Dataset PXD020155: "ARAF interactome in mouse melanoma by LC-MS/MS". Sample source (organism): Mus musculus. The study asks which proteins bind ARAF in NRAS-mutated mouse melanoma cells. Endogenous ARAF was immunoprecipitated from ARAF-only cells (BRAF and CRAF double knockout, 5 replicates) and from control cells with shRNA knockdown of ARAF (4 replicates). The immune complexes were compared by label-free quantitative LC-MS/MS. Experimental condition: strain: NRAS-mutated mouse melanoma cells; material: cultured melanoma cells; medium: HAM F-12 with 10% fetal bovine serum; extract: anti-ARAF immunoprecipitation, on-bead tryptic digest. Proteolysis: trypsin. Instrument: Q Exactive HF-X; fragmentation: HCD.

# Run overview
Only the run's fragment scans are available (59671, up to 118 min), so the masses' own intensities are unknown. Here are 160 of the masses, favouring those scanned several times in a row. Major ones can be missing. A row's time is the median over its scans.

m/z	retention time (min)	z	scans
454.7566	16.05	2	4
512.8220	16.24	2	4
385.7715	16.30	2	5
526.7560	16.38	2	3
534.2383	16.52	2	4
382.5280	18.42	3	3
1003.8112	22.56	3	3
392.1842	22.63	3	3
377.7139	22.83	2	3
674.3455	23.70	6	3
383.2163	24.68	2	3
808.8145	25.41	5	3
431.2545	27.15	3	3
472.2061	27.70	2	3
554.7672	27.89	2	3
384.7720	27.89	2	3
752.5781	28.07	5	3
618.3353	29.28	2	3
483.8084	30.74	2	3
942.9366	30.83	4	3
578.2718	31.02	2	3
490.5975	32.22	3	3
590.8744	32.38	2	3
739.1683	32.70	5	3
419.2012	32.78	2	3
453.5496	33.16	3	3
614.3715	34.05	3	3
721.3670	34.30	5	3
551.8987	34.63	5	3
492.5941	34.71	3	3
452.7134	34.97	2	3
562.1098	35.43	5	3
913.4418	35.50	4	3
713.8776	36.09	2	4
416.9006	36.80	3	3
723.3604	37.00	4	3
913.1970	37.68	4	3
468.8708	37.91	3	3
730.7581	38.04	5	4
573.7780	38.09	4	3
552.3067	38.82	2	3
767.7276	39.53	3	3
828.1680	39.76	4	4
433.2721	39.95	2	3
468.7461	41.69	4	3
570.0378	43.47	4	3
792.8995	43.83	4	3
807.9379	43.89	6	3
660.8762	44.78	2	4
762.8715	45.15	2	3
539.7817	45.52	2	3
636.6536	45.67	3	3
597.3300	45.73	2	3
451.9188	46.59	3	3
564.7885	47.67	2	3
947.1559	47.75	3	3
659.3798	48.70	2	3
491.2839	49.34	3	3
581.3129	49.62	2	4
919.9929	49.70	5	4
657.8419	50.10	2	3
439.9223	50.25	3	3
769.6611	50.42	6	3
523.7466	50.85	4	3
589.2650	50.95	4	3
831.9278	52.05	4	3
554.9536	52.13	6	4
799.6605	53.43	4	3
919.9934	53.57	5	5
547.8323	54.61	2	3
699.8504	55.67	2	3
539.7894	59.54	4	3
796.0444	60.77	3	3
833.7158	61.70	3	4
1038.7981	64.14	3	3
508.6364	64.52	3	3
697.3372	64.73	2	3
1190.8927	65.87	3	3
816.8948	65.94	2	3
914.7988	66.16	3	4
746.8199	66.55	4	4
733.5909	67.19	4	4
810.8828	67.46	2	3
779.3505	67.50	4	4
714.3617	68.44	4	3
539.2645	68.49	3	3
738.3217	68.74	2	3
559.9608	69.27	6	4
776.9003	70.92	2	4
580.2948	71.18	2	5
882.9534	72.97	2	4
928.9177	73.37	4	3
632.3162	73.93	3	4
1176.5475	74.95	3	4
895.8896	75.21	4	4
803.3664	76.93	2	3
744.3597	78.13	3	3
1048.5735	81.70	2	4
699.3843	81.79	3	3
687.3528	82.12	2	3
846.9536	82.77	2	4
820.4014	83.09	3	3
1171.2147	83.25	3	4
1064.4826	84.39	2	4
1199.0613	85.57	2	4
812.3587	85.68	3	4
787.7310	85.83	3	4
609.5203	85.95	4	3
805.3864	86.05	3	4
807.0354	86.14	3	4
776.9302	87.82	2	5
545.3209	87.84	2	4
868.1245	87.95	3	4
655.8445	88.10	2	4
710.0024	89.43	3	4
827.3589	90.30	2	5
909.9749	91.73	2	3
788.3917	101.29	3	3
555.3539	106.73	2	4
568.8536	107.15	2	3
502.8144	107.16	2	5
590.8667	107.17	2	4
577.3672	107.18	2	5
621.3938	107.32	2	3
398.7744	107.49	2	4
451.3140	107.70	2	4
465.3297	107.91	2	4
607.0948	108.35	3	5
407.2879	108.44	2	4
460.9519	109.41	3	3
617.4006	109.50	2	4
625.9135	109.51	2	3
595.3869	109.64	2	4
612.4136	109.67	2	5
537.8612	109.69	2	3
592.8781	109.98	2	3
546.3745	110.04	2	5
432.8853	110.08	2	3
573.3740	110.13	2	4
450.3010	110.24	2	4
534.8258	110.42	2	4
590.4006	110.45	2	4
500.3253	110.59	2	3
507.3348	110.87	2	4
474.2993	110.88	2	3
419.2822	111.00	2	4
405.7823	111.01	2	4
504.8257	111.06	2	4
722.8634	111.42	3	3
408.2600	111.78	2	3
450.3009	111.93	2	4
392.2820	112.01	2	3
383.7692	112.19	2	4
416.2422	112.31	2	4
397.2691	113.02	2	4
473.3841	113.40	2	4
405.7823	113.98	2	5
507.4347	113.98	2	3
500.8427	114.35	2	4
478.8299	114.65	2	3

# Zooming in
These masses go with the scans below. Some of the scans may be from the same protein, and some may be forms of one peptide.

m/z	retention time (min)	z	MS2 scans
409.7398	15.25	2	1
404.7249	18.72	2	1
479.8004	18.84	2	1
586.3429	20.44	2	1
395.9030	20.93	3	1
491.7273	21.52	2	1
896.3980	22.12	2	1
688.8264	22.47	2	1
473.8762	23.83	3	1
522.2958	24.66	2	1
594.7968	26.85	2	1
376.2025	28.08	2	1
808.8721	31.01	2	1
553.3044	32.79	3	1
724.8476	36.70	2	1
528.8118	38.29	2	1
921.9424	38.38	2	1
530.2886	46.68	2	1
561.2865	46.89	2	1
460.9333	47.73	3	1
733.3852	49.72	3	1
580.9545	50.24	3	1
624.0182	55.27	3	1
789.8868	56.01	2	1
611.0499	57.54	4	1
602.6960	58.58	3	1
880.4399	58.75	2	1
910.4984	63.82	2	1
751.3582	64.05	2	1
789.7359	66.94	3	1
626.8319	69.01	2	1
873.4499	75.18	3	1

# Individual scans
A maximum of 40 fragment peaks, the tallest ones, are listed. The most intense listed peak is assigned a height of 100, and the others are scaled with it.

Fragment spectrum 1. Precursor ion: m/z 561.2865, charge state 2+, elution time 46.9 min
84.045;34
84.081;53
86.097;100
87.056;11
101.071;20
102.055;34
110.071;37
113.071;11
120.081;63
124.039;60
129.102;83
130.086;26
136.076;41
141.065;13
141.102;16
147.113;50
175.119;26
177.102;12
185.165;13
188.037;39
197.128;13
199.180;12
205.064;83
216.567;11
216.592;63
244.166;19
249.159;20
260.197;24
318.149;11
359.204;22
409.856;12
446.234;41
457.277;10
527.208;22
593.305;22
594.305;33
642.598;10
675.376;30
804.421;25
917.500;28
Candidate peptides:
#1 GM[Oxidation]IENGPFLK, 99%
Protein: Interferon-induced very large GTPase 1 (Gvin1, Q80SU7)
Peak identities:
imm(E-H2O): 84.05
imm(K-NH3): 84.08
imm(L/I): 86.10
imm(N): 87.06
imm(E): 102.06
imm(F): 120.08
y1-H2O: 129.10
y1-NH3: 130.09
b2-CH4SO: 141.07
y1: 147.11
b2: 205.06
y2: 260.20
b3: 318.15
y6: 675.38
y7: 804.42
y8: 917.50

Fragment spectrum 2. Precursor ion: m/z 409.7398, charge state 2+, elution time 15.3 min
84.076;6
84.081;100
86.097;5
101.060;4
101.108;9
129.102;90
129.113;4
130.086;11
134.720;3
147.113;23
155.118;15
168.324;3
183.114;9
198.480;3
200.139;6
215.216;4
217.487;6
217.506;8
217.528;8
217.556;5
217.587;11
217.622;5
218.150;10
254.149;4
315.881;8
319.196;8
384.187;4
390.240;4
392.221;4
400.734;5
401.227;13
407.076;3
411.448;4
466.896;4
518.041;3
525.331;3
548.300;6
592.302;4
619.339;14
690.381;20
Candidate peptides:
#1 KAAGTATAK, 99%
Protein: Histone H1.4 (H1-4, P43274)
Peak identities:
imm(K-NH3): 84.08
a1: 101.11
y1-H2O: 129.10
y1-NH3: 130.09
y1: 147.11
b2-NH3: 183.11
b2: 200.14
y2: 218.15
b3-NH3: 254.15
y3: 319.20
y4: 390.24
precursor-H2O++: 400.73
precursor-NH3++: 401.23
y6: 548.30
y7: 619.34
y8: 690.38

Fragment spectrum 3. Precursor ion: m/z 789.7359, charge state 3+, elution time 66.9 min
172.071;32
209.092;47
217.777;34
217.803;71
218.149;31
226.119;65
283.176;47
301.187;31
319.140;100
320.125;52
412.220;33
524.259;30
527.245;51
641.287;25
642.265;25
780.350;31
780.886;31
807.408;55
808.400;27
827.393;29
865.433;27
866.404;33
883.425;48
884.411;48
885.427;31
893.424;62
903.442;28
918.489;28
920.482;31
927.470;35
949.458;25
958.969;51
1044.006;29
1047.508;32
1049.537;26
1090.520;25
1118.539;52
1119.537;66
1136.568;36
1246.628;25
Candidate peptides:
#1 AVEHLDDLPGALSELSDLHAHK, 90%
Protein: Hemoglobin subunit alpha (HBA, P01966, Bos taurus) (or a close relative), a common contaminant
Peak identities:
internal PGA: 226.12
b10++: 524.26
b7: 780.35
b15++: 780.89
y7: 807.41
a8: 865.43
b8: 893.42
y8: 920.48
b10: 1047.51
y9: 1049.54
y20-NH3++: 1090.52
b11: 1118.54
y10-NH3: 1119.54
y10: 1136.57

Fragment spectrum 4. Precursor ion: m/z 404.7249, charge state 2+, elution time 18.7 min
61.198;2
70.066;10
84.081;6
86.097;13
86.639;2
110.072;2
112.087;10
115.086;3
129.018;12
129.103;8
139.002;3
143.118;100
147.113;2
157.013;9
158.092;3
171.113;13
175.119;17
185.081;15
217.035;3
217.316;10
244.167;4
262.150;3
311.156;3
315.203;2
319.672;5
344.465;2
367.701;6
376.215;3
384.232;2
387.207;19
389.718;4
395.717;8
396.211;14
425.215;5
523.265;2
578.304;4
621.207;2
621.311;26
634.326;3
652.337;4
Candidate peptides:
#1 GIGRYSR, 95%
Protein: Large ribosomal subunit protein eL6 (Rpl6, P47911)
Peak identities:
imm(L/I): 86.10
imm(R-NH3): 112.09
a2: 143.12
y1-NH3: 158.09
b2: 171.11
y1: 175.12
y2: 262.15
y5-NH3++: 311.16
y5++: 319.67
y6-NH3++: 367.70
y6++: 376.22
b4: 384.23
precursor-H2O++: 395.72
precursor-NH3++: 396.21
y3: 425.22
y5-NH3: 621.31
b6: 634.33

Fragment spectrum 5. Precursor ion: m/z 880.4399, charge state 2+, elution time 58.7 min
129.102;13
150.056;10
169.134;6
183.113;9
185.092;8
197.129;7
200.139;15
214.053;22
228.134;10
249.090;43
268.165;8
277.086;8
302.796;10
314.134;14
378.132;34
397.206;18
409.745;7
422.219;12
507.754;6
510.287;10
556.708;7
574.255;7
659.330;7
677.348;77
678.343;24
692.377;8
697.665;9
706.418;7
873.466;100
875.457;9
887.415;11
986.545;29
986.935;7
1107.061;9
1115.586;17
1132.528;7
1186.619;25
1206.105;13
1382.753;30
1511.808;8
Candidate peptides:
#1 TM[Oxidation]EPVAELPVPSATSSK, 99%
Protein: DNA-directed RNA polymerase I subunit RPA34 (Polr1g, Q76KJ5)
Peak identities:
y1-H2O: 129.10
internal PV-CO: 169.13
b2-CH4SO: 185.09
internal PV: 197.13
b2: 249.09
internal PVA: 268.17
internal M[Oxidation]E: 277.09
b3-CH4SO: 314.13
b3: 378.13
internal EPVA: 397.21
y4: 422.22
internal PVAEL: 510.29
b5: 574.26
y7-H2O: 659.33
y7: 677.35
y9: 873.47
b8: 887.42
y10: 986.55
y11: 1115.59
y12: 1186.62
y14: 1382.75
y15: 1511.81

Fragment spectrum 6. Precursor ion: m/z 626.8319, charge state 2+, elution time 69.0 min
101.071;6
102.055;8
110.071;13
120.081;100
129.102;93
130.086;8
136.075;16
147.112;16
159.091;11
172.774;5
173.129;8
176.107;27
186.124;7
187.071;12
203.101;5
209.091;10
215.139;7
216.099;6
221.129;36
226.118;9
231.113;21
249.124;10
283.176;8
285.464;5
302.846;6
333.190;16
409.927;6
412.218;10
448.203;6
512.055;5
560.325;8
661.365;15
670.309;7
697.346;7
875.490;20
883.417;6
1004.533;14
Candidate peptides:
#1 FTETLTNIWK, 99%
Protein: Interferon-induced very large GTPase 1 (Gvin1, Q80SU7)
Peak identities:
imm(E): 102.06
imm(F): 120.08
y1-H2O: 129.10
y1-NH3: 130.09
y1: 147.11
imm(W): 159.09
internal TL: 215.14
internal TN: 216.10
a2: 221.13
b2-H2O: 231.11
b2: 249.12
y2: 333.19
y4: 560.33
y5: 661.37
y7: 875.49
y8: 1004.53

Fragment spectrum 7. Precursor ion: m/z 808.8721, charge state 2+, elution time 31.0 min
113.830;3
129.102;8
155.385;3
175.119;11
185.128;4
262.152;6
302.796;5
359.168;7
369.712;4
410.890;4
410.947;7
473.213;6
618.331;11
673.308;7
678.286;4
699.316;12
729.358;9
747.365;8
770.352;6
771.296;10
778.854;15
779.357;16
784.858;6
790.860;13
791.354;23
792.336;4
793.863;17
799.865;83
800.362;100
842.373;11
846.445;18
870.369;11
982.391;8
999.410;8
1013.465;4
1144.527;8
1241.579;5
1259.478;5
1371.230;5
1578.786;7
Candidate peptides:
#1 ALAAAGYDVEKNNSR + a calcium ion in place of two protons (+37.947 Da) (site open), 90%
Protein: Histone H1.4 (H1-4, P43274) (or a close relative)
Peak identities:
y1: 175.12
b2: 185.13
y2: 262.15
y3-NH3: 359.17
y4-NH3: 473.21
b7: 618.33
y6-H2O: 729.36
y6: 747.37
b8: 771.30
precursor-H2O++: 799.87
precursor-NH3++: 800.36
a9: 842.37
y7: 846.45
b9: 870.37
y8-NH3: 982.39
b10: 999.41

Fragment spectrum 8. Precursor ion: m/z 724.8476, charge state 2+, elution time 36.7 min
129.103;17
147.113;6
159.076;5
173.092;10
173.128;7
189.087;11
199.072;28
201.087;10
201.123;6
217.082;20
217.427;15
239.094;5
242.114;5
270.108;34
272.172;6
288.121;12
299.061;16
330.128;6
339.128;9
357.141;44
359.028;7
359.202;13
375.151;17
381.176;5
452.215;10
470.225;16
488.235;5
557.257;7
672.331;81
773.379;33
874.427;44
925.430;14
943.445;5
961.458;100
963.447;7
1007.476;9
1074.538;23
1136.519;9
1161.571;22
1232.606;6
Candidate peptides:
#1 DTASLSTTPSESPR, 99%
Protein: Gephyrin (Gphn, Q8BUV3)
Peak identities:
internal AS: 159.08
internal TA: 173.09
internal SL-CO: 173.13
a2: 189.09
b2-H2O: 199.07
internal SL: 201.12
b2: 217.08
b3-H2O: 270.11
y2: 272.17
b3: 288.12
b4-H2O: 357.14
y3: 359.20
b4: 375.15
b5-H2O: 470.23
b5: 488.24
b6-H2O: 557.26
y6: 672.33
y7: 773.38
b9: 874.43
b10-H2O: 943.45
b10: 961.46
y10: 1074.54
y11: 1161.57
y12: 1232.61

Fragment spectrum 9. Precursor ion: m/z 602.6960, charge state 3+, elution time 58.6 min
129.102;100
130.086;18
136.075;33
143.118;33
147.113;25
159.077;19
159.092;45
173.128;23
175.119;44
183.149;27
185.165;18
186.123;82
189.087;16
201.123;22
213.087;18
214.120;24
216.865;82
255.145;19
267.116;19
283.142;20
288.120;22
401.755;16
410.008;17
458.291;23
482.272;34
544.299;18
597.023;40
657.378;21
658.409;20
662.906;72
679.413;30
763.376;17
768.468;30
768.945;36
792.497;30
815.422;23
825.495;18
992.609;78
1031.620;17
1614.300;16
Candidate peptides:
#1 RIPDSIISRGVQVLPR, 90%
Protein: a variant or close relative of Gephyrin (Gphn, Q8BUV3)
Peak identities:
y1: 175.12
y2-NH3: 255.15
b4: 482.27
precursor-NH3+++: 597.02
y12++: 662.91
y7: 768.47
y14++: 768.95
y15++: 825.50

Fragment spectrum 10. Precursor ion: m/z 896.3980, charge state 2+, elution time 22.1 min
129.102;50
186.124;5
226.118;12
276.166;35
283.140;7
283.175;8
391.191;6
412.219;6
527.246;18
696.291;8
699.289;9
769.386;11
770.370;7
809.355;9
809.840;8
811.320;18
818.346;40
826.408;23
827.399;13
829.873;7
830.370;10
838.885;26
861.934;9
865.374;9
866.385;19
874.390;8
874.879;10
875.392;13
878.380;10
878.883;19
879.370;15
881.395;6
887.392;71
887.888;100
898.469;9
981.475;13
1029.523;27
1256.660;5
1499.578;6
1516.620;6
Candidate peptides:
#1 DSYSSRDYPSSRDTR, 90%
Protein: RNA binding motif protein, X-linked-like-1 (Rbmxl1, Q91VM5)
Peak identities:
y2: 276.17
y3: 391.19
b6: 696.29
b14++: 809.36
b7: 811.32
y14-H2O++: 829.87
y14-NH3++: 830.37
y14++: 838.89
precursor-H2O++: 887.39
precursor-NH3++: 887.89
y8: 981.48
b13-NH3: 1499.58
b13: 1516.62

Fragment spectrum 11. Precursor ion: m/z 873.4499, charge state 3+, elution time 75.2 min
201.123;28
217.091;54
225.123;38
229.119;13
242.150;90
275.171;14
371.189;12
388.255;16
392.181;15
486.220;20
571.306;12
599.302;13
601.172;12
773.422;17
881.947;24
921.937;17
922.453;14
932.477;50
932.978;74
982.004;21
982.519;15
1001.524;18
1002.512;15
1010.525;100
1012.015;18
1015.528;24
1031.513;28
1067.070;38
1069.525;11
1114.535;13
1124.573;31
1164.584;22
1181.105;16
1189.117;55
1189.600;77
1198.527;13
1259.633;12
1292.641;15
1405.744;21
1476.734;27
Candidate peptides:
#1 LQEDLGVTSAQALQYLDRNDLQK, 99%
Protein: Interferon-induced very large GTPase 1 (Gvin1, Q80SU7)
Peak identities:
internal VT: 201.12
b2-NH3: 225.12
internal DL: 229.12
b2: 242.15
y2: 275.17
b3: 371.19
y3: 388.26
internal YLD: 392.18
b4: 486.22
a5: 571.31
b5: 599.30
y6: 773.42
y15++: 881.95
y16++: 932.48
y16++ 13C: 932.98
y17++: 982.00
y8: 1001.52
y18++: 1010.53
y19++: 1067.07
y20++: 1124.57
y9: 1164.58
y21++: 1189.12
y10: 1292.64
y11: 1405.74

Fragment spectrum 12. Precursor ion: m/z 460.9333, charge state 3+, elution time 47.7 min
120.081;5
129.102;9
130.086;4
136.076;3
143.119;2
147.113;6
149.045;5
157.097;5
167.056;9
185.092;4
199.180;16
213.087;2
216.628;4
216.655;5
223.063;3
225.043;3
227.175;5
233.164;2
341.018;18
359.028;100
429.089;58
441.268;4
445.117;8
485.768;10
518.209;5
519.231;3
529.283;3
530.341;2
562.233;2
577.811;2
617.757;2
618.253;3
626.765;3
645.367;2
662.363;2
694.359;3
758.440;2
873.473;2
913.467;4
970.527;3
Candidate peptides:
#1 ILPSPDLDNRIK, 99%
Protein: Terminal nucleotidyltransferase 4A (Tent4a, Q6PB75)
Peak identities:
y1-H2O: 129.10
y1-NH3: 130.09
y1: 147.11
a2: 199.18
b2: 227.18
y8++: 485.77
y9++: 529.28
y4: 530.34
y10++: 577.81
y5: 645.37
y7: 873.47
y8: 970.53

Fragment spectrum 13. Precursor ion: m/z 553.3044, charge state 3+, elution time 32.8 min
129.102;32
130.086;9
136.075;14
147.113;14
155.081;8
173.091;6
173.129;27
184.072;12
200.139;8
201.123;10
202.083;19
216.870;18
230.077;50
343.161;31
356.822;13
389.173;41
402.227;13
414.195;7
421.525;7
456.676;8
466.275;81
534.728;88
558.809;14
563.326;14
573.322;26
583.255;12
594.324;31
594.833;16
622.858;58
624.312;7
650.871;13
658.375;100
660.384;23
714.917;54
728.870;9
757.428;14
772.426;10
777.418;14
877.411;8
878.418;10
Candidate peptides:
#1 NDLAVVDVRTGTNRK, 99%
Protein: Nucleolin (Ncl, P09405)
Peak identities:
y1-H2O: 129.10
y1-NH3: 130.09
y1: 147.11
a2: 202.08
b2: 230.08
b3: 343.16
b4: 414.20
y8++: 466.28
y10++: 573.32
b6-H2O: 594.32
y11++: 622.86
y12++: 658.38
y13++: 714.92
y14++: 772.43

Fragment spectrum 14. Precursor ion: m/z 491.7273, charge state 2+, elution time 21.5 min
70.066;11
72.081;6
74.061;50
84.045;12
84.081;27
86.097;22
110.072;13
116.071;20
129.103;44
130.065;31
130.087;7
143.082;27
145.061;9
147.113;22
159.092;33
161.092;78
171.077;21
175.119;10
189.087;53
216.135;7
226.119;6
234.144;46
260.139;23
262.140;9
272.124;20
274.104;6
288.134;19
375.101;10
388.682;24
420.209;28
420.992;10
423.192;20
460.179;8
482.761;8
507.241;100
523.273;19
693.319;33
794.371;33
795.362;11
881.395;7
Candidate peptides:
#1 TSTWSGESK, 99%
Protein: Nucleolin (Ncl, P09405)
Peak identities:
a1: 74.06
imm(E-H2O): 84.05
imm(K-NH3): 84.08
y1-H2O: 129.10
y1-NH3: 130.09
internal SG: 145.06
y1: 147.11
imm(W): 159.09
a2: 161.09
b2-H2O: 171.08
b2: 189.09
y2-H2O: 216.14
y2: 234.14
internal TW-CO: 260.14
a3: 262.14
b3-H2O: 272.12
internal SGE: 274.10
internal TW: 288.13
y7-H2O++: 388.68
y4: 420.21
internal WSGE: 460.18
y5: 507.24
y6: 693.32
y7: 794.37
y8: 881.40

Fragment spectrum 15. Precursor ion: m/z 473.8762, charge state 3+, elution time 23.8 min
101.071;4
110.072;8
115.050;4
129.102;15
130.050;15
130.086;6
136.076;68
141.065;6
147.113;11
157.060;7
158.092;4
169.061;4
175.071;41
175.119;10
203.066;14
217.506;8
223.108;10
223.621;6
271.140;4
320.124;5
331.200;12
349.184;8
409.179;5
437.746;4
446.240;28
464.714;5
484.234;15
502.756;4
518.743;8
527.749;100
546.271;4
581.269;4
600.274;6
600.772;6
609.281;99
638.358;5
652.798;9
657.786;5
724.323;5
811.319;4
Candidate peptides:
#1 DSYSSRDYPSSR, 99%
Protein: RNA binding motif protein, X-linked-like-1 (Rbmxl1, Q91VM5)
Peak identities:
imm(Y): 136.08
y1-NH3: 158.09
a2: 175.07
y1: 175.12
b2: 203.07
y4++: 223.62
y3: 349.18
y4: 446.24
y8++: 484.23
y9-H2O++: 518.74
y9++: 527.75
y10-H2O++: 600.27
y10-NH3++: 600.77
y10++: 609.28
y11++: 652.80
y6: 724.32
b7: 811.32

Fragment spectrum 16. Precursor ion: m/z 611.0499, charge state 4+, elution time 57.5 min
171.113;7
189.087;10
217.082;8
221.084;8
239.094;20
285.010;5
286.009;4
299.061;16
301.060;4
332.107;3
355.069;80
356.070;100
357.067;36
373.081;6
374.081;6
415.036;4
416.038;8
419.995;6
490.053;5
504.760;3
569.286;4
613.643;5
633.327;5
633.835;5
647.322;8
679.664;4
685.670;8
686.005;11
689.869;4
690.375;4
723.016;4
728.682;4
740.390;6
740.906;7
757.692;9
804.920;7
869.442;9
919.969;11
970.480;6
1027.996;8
Candidate peptides:
#1 GLSEDTTEETLKESFEGSVRAR, 99%
Protein: Nucleolin (Ncl, P09405)
Peak identities:
b2: 171.11
internal SED: 332.11
y9++: 504.76
y10++: 569.29
y16+++: 613.64
y11++: 633.33
y17+++: 647.32
y18+++: 685.67
y18+++ 13C: 686.01
y12++: 689.87
y12++ 13C: 690.38
y19+++: 728.68
y13++: 740.39
y20+++: 757.69
y14++: 804.92
y15++: 869.44
y16++: 919.97
y17++: 970.48
y18++: 1028.00

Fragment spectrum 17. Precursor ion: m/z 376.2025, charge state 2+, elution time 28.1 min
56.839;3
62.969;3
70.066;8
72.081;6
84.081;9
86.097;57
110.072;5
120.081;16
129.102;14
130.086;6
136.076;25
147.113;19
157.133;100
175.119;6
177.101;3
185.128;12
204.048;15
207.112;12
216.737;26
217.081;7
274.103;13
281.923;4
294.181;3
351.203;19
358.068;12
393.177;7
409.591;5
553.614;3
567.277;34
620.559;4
Candidate peptides:
#1 AISEGFK, 70%
Protein: Interferon-induced very large GTPase 1 (Gvin1, Q80SU7), if the peptide is right
Peak identities:
imm(K-NH3): 84.08
imm(L/I): 86.10
imm(F): 120.08
y1-H2O: 129.10
y1-NH3: 130.09
y1: 147.11
a2: 157.13
b2: 185.13
internal SE: 217.08
internal SEG: 274.10
y2: 294.18
y3: 351.20
y5: 567.28

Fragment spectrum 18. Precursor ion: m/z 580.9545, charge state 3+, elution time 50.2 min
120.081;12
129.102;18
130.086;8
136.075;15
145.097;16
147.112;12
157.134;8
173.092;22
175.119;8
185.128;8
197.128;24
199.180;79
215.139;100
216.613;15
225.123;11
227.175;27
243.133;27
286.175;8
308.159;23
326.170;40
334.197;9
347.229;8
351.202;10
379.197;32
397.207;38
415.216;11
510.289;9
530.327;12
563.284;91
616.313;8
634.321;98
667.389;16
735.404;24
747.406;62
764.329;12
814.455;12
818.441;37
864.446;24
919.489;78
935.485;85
Candidate peptides:
#1 RDYSQNYFHEILR, 90%
Protein: Interferon-induced very large GTPase 1 (Gvin1, Q80SU7)
Peak identities:
imm(F): 120.08
imm(Y): 136.08
y1: 175.12
y5++: 334.20
y4: 530.33
y5: 667.39
b6: 764.33
y6: 814.46
Apparently also in the isolation window: EITALAPSTMK (2+, m/z 581.31): y1 147.11, b2 243.13, y3 379.20, b4 415.22, y5 563.28, y6 634.32, y7 747.41, y8 818.44, y9 919.49

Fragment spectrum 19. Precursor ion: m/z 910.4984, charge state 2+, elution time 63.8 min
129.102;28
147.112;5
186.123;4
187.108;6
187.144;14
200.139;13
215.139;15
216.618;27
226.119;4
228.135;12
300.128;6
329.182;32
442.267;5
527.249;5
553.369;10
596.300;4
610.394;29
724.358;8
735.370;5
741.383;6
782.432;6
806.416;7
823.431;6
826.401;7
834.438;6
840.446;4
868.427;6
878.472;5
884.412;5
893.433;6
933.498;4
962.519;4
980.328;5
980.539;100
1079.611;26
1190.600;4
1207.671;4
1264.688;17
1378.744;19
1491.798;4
Candidate peptides:
#1 TLNINGQVPTGDGPPLVK, 99%
Protein: Protein 4.1 (Epb41, P48193)
Peak identities:
y1-H2O: 129.10
y1: 147.11
a2: 187.14
internal LN-CO: 200.14
b2: 215.14
internal LN: 228.14
internal NGQ: 300.13
b3: 329.18
b4: 442.27
y5: 553.37
b6-NH3: 596.30
y6: 610.39
b7-NH3: 724.36
b7: 741.38
y8: 782.43
b8-NH3: 823.43
b8: 840.45
y10-H2O: 962.52
y10: 980.54
y11: 1079.61
y12: 1207.67
y13: 1264.69
y14: 1378.74
y15: 1491.80

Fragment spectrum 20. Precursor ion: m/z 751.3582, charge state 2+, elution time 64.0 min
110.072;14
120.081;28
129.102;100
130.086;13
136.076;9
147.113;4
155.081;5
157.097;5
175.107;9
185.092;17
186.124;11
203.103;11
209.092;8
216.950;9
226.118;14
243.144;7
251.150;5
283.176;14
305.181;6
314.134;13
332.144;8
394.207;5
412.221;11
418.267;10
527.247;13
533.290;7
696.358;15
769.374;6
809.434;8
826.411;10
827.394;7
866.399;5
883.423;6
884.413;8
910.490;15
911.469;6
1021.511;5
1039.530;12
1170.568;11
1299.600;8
Candidate peptides:
#1 TTEMETIYDLGTK, 99%
Protein: RuvB-like 2 (Ruvbl2, Q9WTM5)
Peak identities:
y1-H2O: 129.10
y1-NH3: 130.09
imm(Y): 136.08
y1: 147.11
a2: 175.11
b2-H2O: 185.09
b2: 203.10
y3: 305.18
b3-H2O: 314.13
b3: 332.14
y4: 418.27
y5: 533.29
y6: 696.36
y7: 809.43
y8: 910.49
y9-H2O: 1021.51
y9: 1039.53
y10: 1170.57
y11: 1299.60

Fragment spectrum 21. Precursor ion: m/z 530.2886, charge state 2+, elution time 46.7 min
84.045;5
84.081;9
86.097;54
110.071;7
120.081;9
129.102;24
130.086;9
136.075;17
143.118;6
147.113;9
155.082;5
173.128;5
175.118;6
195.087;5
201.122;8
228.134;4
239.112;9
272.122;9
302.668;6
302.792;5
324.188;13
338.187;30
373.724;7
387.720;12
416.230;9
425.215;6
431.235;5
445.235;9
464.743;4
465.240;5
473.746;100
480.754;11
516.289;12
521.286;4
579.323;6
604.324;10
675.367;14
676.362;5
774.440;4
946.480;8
Candidate peptides:
#1 KHSQQLYR, 50%
#2 GLGLDESGLAK, 15%
Another sequence also explains some of the peaks.
Protein: Protein EFR3 homolog B (Efr3b, Q6ZQ18), if the peptide is right
Peak identities under the best match:
imm(Q-NH3): 84.05
imm(K-NH3): 84.08
imm(L/I): 86.10
imm(H): 110.07
imm(Y): 136.08
y1: 175.12
y2: 338.19
precursor-H2O++: 521.29
y4: 579.32

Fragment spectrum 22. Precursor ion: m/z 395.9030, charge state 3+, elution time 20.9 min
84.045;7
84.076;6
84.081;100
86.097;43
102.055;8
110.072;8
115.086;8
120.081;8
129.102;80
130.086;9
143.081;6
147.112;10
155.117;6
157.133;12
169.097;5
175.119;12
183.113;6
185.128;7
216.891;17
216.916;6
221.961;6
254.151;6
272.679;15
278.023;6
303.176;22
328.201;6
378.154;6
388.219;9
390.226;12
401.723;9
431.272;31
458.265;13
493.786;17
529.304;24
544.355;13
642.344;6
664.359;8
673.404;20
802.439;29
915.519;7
Candidate peptides:
#1 KAAIEEIKQR, 99%
Protein: Nucleolar protein 12 (Nol12, Q8BG17)
Peak identities:
imm(E-H2O): 84.05
imm(K-NH3): 84.08
imm(L/I): 86.10
imm(E): 102.06
internal AA-CO: 115.09
internal AA: 143.08
internal AI-CO: 157.13
y1: 175.12
b2-NH3: 183.11
internal AI: 185.13
b3-NH3: 254.15
y4++: 272.68
y2: 303.18
y5-H2O++: 328.20
precursor-NH3+++: 390.23
y6++: 401.72
y3: 431.27
y7++: 458.27
y8++: 493.79
y9++: 529.30
y4: 544.36
b6: 642.34
y5: 673.40
y6: 802.44
y7: 915.52

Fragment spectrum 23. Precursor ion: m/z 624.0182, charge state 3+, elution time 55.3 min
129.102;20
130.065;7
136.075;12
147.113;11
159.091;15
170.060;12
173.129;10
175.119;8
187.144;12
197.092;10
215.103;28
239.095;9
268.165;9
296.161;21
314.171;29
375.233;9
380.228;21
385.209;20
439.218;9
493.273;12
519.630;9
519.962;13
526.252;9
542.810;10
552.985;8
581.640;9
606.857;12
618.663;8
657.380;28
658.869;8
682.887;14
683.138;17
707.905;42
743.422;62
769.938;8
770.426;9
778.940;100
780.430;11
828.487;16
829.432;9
Candidate peptides:
#1 [Acetyl]-ATVAATTKVPEIRDVTR, 99%
Protein: RuvB-like 2 (Ruvbl2, Q9WTM5)
Peak identities:
y1: 175.12
b2-H2O: 197.09
b2: 215.10
b3-H2O: 296.16
b3: 314.17
y3: 375.23
y6++: 380.23
b4: 385.21
y8++: 493.27
y14+++: 519.63
y14+++ 13C: 519.96
y9++: 542.81
y10++: 606.86
y11++: 657.38
y12++: 707.91
y13++: 743.42
y14-H2O++: 769.94
y14-NH3++: 770.43
y14++: 778.94

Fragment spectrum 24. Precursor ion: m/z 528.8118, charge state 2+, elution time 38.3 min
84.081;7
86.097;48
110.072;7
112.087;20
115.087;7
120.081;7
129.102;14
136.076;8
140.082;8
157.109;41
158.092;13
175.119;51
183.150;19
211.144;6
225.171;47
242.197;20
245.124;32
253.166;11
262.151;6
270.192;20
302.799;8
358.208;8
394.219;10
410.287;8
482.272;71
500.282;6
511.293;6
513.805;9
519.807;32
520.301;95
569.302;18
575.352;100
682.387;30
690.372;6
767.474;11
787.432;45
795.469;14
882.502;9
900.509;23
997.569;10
Compared with scan 9, this peptide measures about 749.46 Da lighter. Recurring here: that scan's b4 and y1. Shifted by that mass, divided by the ion's charge: that scan's y14++ to 394.22 (y7++ here).
Candidate peptides:
#1 RIPDSIISR, 99%
Protein: a variant or close relative of Gephyrin (Gphn, Q8BUV3)
Peak identities:
imm(L/I): 86.10
imm(R-NH3): 112.09
y1-H2O: 157.11
y1-NH3: 158.09
y1: 175.12
internal IP-CO: 183.15
internal IP: 211.14
a2: 242.20
y2-NH3: 245.12
b2-NH3: 253.17
y2: 262.15
b2: 270.19
y3-NH3: 358.21
y7++: 394.22
b4: 482.27
precursor-H2O++: 519.81
precursor-NH3++: 520.30
b5: 569.30
y5: 575.35
b6: 682.39
y6: 690.37
a7: 767.47
y7: 787.43
b7: 795.47
b8: 882.50
y8: 900.51

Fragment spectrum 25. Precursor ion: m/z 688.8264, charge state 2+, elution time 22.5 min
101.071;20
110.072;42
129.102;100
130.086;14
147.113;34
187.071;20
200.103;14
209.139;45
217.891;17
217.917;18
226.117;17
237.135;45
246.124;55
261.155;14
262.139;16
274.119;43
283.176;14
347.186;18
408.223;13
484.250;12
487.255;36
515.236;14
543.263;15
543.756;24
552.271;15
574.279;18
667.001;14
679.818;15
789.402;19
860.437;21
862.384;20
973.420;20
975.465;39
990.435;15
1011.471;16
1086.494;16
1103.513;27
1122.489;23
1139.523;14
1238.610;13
Candidate peptides:
#1 SWQDASKSPQDK, 99%
Protein: Interferon-induced very large GTPase 1 (Gvin1, Q80SU7)
Peak identities:
imm(Q): 101.07
y1-H2O: 129.10
y1-NH3: 130.09
y1: 147.11
internal DA: 187.07
internal PQ: 226.12
a2: 246.12
y2: 262.14
b2: 274.12
y4: 487.26
y10-H2O++: 543.26
y10-NH3++: 543.76
y10++: 552.27
y5: 574.28
precursor-H2O++: 679.82
y7: 789.40
y8: 860.44
y9: 975.47
y10-NH3: 1086.49
y10: 1103.51

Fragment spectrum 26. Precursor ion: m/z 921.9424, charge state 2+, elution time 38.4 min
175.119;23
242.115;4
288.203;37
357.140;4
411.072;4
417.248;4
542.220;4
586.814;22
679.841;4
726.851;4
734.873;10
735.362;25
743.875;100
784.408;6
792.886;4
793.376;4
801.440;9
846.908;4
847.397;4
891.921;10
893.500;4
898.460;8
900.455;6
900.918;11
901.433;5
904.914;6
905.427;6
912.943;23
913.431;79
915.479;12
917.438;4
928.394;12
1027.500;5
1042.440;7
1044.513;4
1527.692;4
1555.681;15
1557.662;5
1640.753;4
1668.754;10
Candidate peptides:
#1 [Acetyl]-AQDQGEKENPMRELR, 99%
Protein: Large ribosomal subunit protein uL5 (Rpl11, Q9CXW4)
Peak identities:
y1: 175.12
b2: 242.12
y2: 288.20
b3: 357.14
y3: 417.25
b5: 542.22
y9++: 586.81
y11++: 679.84
y12-H2O++: 734.87
y12-NH3++: 735.36
y12++: 743.88
y6-NH3: 784.41
y6: 801.44
y7-NH3: 898.46
precursor-H2O++: 912.94
precursor-NH3++: 913.43
y7: 915.48
b8: 928.39
y8-NH3: 1027.50
b9: 1042.44
y8: 1044.51
a13: 1527.69
b13: 1555.68
b14: 1668.75

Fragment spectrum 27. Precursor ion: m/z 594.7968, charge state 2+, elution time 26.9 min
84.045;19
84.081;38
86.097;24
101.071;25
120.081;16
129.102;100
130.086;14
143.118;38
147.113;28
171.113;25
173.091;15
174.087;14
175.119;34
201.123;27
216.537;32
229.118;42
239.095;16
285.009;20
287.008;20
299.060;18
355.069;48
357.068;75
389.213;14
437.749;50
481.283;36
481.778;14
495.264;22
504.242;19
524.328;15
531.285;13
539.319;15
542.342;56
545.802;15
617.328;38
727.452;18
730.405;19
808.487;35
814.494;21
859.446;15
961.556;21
Candidate peptides:
#1 NSQEILDNQK, 99%
Protein: Interferon-induced very large GTPase 1 (Gvin1, Q80SU7)
Peak identities:
imm(E-H2O): 84.05
imm(K-NH3): 84.08
imm(L/I): 86.10
imm(Q): 101.07
y1-H2O: 129.10
y1-NH3: 130.09
y1: 147.11
a2: 174.09
y3: 389.21
y4: 504.24
y5: 617.33
y6: 730.41
y7: 859.45

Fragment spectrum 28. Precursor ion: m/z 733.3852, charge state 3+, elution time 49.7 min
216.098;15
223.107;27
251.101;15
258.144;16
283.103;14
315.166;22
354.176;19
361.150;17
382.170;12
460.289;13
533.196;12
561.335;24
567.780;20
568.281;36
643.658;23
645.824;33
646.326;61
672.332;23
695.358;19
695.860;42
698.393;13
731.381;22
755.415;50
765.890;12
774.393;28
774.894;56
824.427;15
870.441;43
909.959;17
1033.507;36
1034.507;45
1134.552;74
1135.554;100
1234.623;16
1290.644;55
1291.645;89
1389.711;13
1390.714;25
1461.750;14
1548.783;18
Candidate peptides:
#1 GVQVLPRDTASLSTTPSESPR, 60%
Protein: Gephyrin (Gphn, Q8BUV3), if the peptide is right
Peak identities:
y6: 672.33

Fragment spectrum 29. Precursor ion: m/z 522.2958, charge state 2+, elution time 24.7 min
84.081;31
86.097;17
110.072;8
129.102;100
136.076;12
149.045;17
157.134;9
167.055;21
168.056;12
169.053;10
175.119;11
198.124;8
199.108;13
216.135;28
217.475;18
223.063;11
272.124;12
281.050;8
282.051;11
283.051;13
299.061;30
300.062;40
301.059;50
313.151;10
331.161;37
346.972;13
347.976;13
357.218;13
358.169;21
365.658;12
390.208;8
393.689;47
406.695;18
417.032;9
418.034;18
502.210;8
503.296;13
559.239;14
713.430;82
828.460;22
Candidate peptides:
#1 SKDPLLSQR, 99%
Protein: Nucleolar protein 12 (Nol12, Q8BG17)
Peak identities:
imm(K-NH3): 84.08
imm(L/I): 86.10
y1: 175.12
b2-H2O: 198.12
b2-NH3: 199.11
b2: 216.14
b3-H2O: 313.15
b3: 331.16
y6++: 357.22
y3: 390.21
y4: 503.30
y6: 713.43
y7: 828.46

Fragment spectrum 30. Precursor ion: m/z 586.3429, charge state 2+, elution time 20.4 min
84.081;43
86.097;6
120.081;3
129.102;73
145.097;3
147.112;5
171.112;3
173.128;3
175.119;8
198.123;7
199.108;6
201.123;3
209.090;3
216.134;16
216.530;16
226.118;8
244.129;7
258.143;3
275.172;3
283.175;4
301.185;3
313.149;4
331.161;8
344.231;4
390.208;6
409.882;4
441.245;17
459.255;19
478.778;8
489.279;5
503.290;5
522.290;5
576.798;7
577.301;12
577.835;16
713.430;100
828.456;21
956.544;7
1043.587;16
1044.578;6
Compared with scan 29, this peptide measures about 128.09 Da heavier. The peaks in common include that scan's y1, y3, y4, y6 and y7. Shifted by that mass: that scan's b2 to 344.23 (b3 here), b3 to 459.26 (b4 here).
Candidate peptides:
#1 KSKDPLLSQR, 99%
Protein: Nucleolar protein 12 (Nol12, Q8BG17)
Peak identities:
imm(K-NH3): 84.08
imm(L/I): 86.10
internal LS-CO: 173.13
y1: 175.12
b2-H2O: 198.12
b2-NH3: 199.11
internal LS: 201.12
b2: 216.13
internal KD: 244.13
internal SKD-H2O: 313.15
internal SKD: 331.16
b3: 344.23
y3: 390.21
b4-H2O: 441.25
b4: 459.26
y8++: 478.78
y4: 503.29
y9++: 522.29
precursor-NH3++: 577.84
y6: 713.43
y7: 828.46
y8: 956.54
y9: 1043.59

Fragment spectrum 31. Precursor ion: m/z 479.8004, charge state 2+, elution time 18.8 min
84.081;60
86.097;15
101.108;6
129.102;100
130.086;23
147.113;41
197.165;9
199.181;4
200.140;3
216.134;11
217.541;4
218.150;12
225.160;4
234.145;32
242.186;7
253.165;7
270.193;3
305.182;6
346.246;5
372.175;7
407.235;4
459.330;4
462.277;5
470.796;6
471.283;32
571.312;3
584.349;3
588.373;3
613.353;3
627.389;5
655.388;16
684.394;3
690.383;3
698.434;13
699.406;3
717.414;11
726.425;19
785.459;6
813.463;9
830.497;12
Candidate peptides:
#1 KLEELKAK, 99%
Protein: Translation machinery-associated protein 7 (Tma7, Q8K003) (or a close relative)
Peak identities:
imm(K-NH3): 84.08
imm(L/I): 86.10
a1: 101.11
y1-H2O: 129.10
y1-NH3: 130.09
y1: 147.11
y2-H2O: 200.14
y2: 218.15
b2-NH3: 225.16
b2: 242.19
y3: 346.25
internal LEE: 372.18
y7-NH3++: 407.24
y4: 459.33
precursor-H2O++: 470.80
precursor-NH3++: 471.28
y5: 588.37
b5: 613.35
y6-H2O: 699.41
y6: 717.41
y7: 830.50

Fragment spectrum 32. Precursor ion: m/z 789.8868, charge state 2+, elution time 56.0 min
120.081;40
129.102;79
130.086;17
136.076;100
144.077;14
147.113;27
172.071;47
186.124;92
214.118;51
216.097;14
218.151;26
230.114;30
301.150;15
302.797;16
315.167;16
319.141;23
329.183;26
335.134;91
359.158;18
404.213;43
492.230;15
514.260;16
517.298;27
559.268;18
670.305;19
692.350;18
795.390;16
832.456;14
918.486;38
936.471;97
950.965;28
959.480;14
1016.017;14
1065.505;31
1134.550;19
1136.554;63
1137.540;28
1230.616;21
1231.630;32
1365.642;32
Candidate peptides:
#1 NVTQAEPFSLETDK, 99%
Protein: Targeting protein for Xklp2 (Tpx2, A2APB8)
Peak identities:
imm(F): 120.08
y1-H2O: 129.10
y1-NH3: 130.09
y1: 147.11
a2: 186.12
b2: 214.12
internal TQA: 301.15
b3: 315.17
internal VTQ: 329.18
y4: 492.23
b5: 514.26
y6: 692.35
y8: 936.47
y9: 1065.51
y10: 1136.55
y12: 1365.64

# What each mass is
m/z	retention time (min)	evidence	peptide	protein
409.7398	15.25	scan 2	KAAGTATAK	H1-4
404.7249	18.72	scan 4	GIGRYSR	Rpl6
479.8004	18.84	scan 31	KLEELKAK	Tma7 (or a close relative)
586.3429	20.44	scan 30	KSKDPLLSQR	Nol12
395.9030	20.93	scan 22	KAAIEEIKQR	Nol12
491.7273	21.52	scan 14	TSTWSGESK	Ncl
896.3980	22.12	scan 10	DSYSSRDYPSSRDTR	Rbmxl1
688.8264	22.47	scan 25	SWQDASKSPQDK	Gvin1
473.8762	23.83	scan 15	DSYSSRDYPSSR	Rbmxl1
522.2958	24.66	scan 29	SKDPLLSQR	Nol12
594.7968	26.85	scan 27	NSQEILDNQK	Gvin1
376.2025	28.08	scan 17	AISEGFK (uncertain)	Gvin1, if the peptide is right
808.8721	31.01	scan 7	ALAAAGYDVEKNNSR + a calcium ion in place of two protons (+37.947 Da) (site open)	H1-4 (or a close relative)
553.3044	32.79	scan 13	NDLAVVDVRTGTNRK	Ncl
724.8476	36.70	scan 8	DTASLSTTPSESPR	Gphn
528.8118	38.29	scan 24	RIPDSIISR	a variant or close relative of Gphn
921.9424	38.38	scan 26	[Acetyl]-AQDQGEKENPMRELR	Rpl11
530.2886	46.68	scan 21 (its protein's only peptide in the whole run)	KHSQQLYR (only a guess)	Efr3b, if the peptide is right (rests on one peptide)
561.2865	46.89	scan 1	GM[Oxidation]IENGPFLK	Gvin1
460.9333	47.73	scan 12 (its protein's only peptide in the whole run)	ILPSPDLDNRIK	Tent4a (rests on one peptide)
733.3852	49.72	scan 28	GVQVLPRDTASLSTTPSESPR (uncertain)	Gphn, if the peptide is right
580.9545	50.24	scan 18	RDYSQNYFHEILR	Gvin1
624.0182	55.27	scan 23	[Acetyl]-ATVAATTKVPEIRDVTR	Ruvbl2
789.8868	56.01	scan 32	NVTQAEPFSLETDK	Tpx2
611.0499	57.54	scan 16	GLSEDTTEETLKESFEGSVRAR	Ncl
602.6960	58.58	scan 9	RIPDSIISRGVQVLPR	a variant or close relative of Gphn
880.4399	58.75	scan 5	TM[Oxidation]EPVAELPVPSATSSK	Polr1g
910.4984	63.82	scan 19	TLNINGQVPTGDGPPLVK	Epb41
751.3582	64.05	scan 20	TTEMETIYDLGTK	Ruvbl2
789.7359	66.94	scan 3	AVEHLDDLPGALSELSDLHAHK	HBA of Bos taurus (or a close relative), a contaminant
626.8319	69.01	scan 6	FTETLTNIWK	Gvin1
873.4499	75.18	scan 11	LQEDLGVTSAQALQYLDRNDLQK	Gvin1

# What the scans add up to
- Scans 1, 6, 11, 18, 25 and 27: 6 peptides of Interferon-induced very large GTPase 1 (Gvin1, Q80SU7). These scans cover residues 39-61, 858-867, 1030-1041, 1854-1863, 1988-1997 and 2000-2012 of its 2427 residues. Scan 17 may belong here too.
- Scans 2 and 7: 2 peptides of Histone H1.4 (H1-4, P43274). These scans cover residues 65-79 and 140-148 of its 219 residues. 1 of the peptides could also come from a close relative.
- Scans 8, 9 and 24: 3 peptides of Gephyrin (Gphn, Q8BUV3) or of its close relatives. Scan 28 may belong here too.
- Scans 10 and 15: 2 peptides of RNA binding motif protein, X-linked-like-1 (Rbmxl1, Q91VM5). These scans cover residues 215-229 of its 388 residues.
- Scans 13, 14 and 16: 3 peptides of Nucleolin (Ncl, P09405). These scans cover residues 336-350, 479-487 and 575-596 of its 707 residues.
- Scans 20 and 23: 2 peptides of RuvB-like 2 (Ruvbl2, Q9WTM5). These scans cover residues 2-18 and 165-177 of its 463 residues.
- Scans 22, 29 and 30: 3 peptides of Nucleolar protein 12 (Nol12, Q8BG17). These scans cover residues 44-53 and 153-162 of its 217 residues.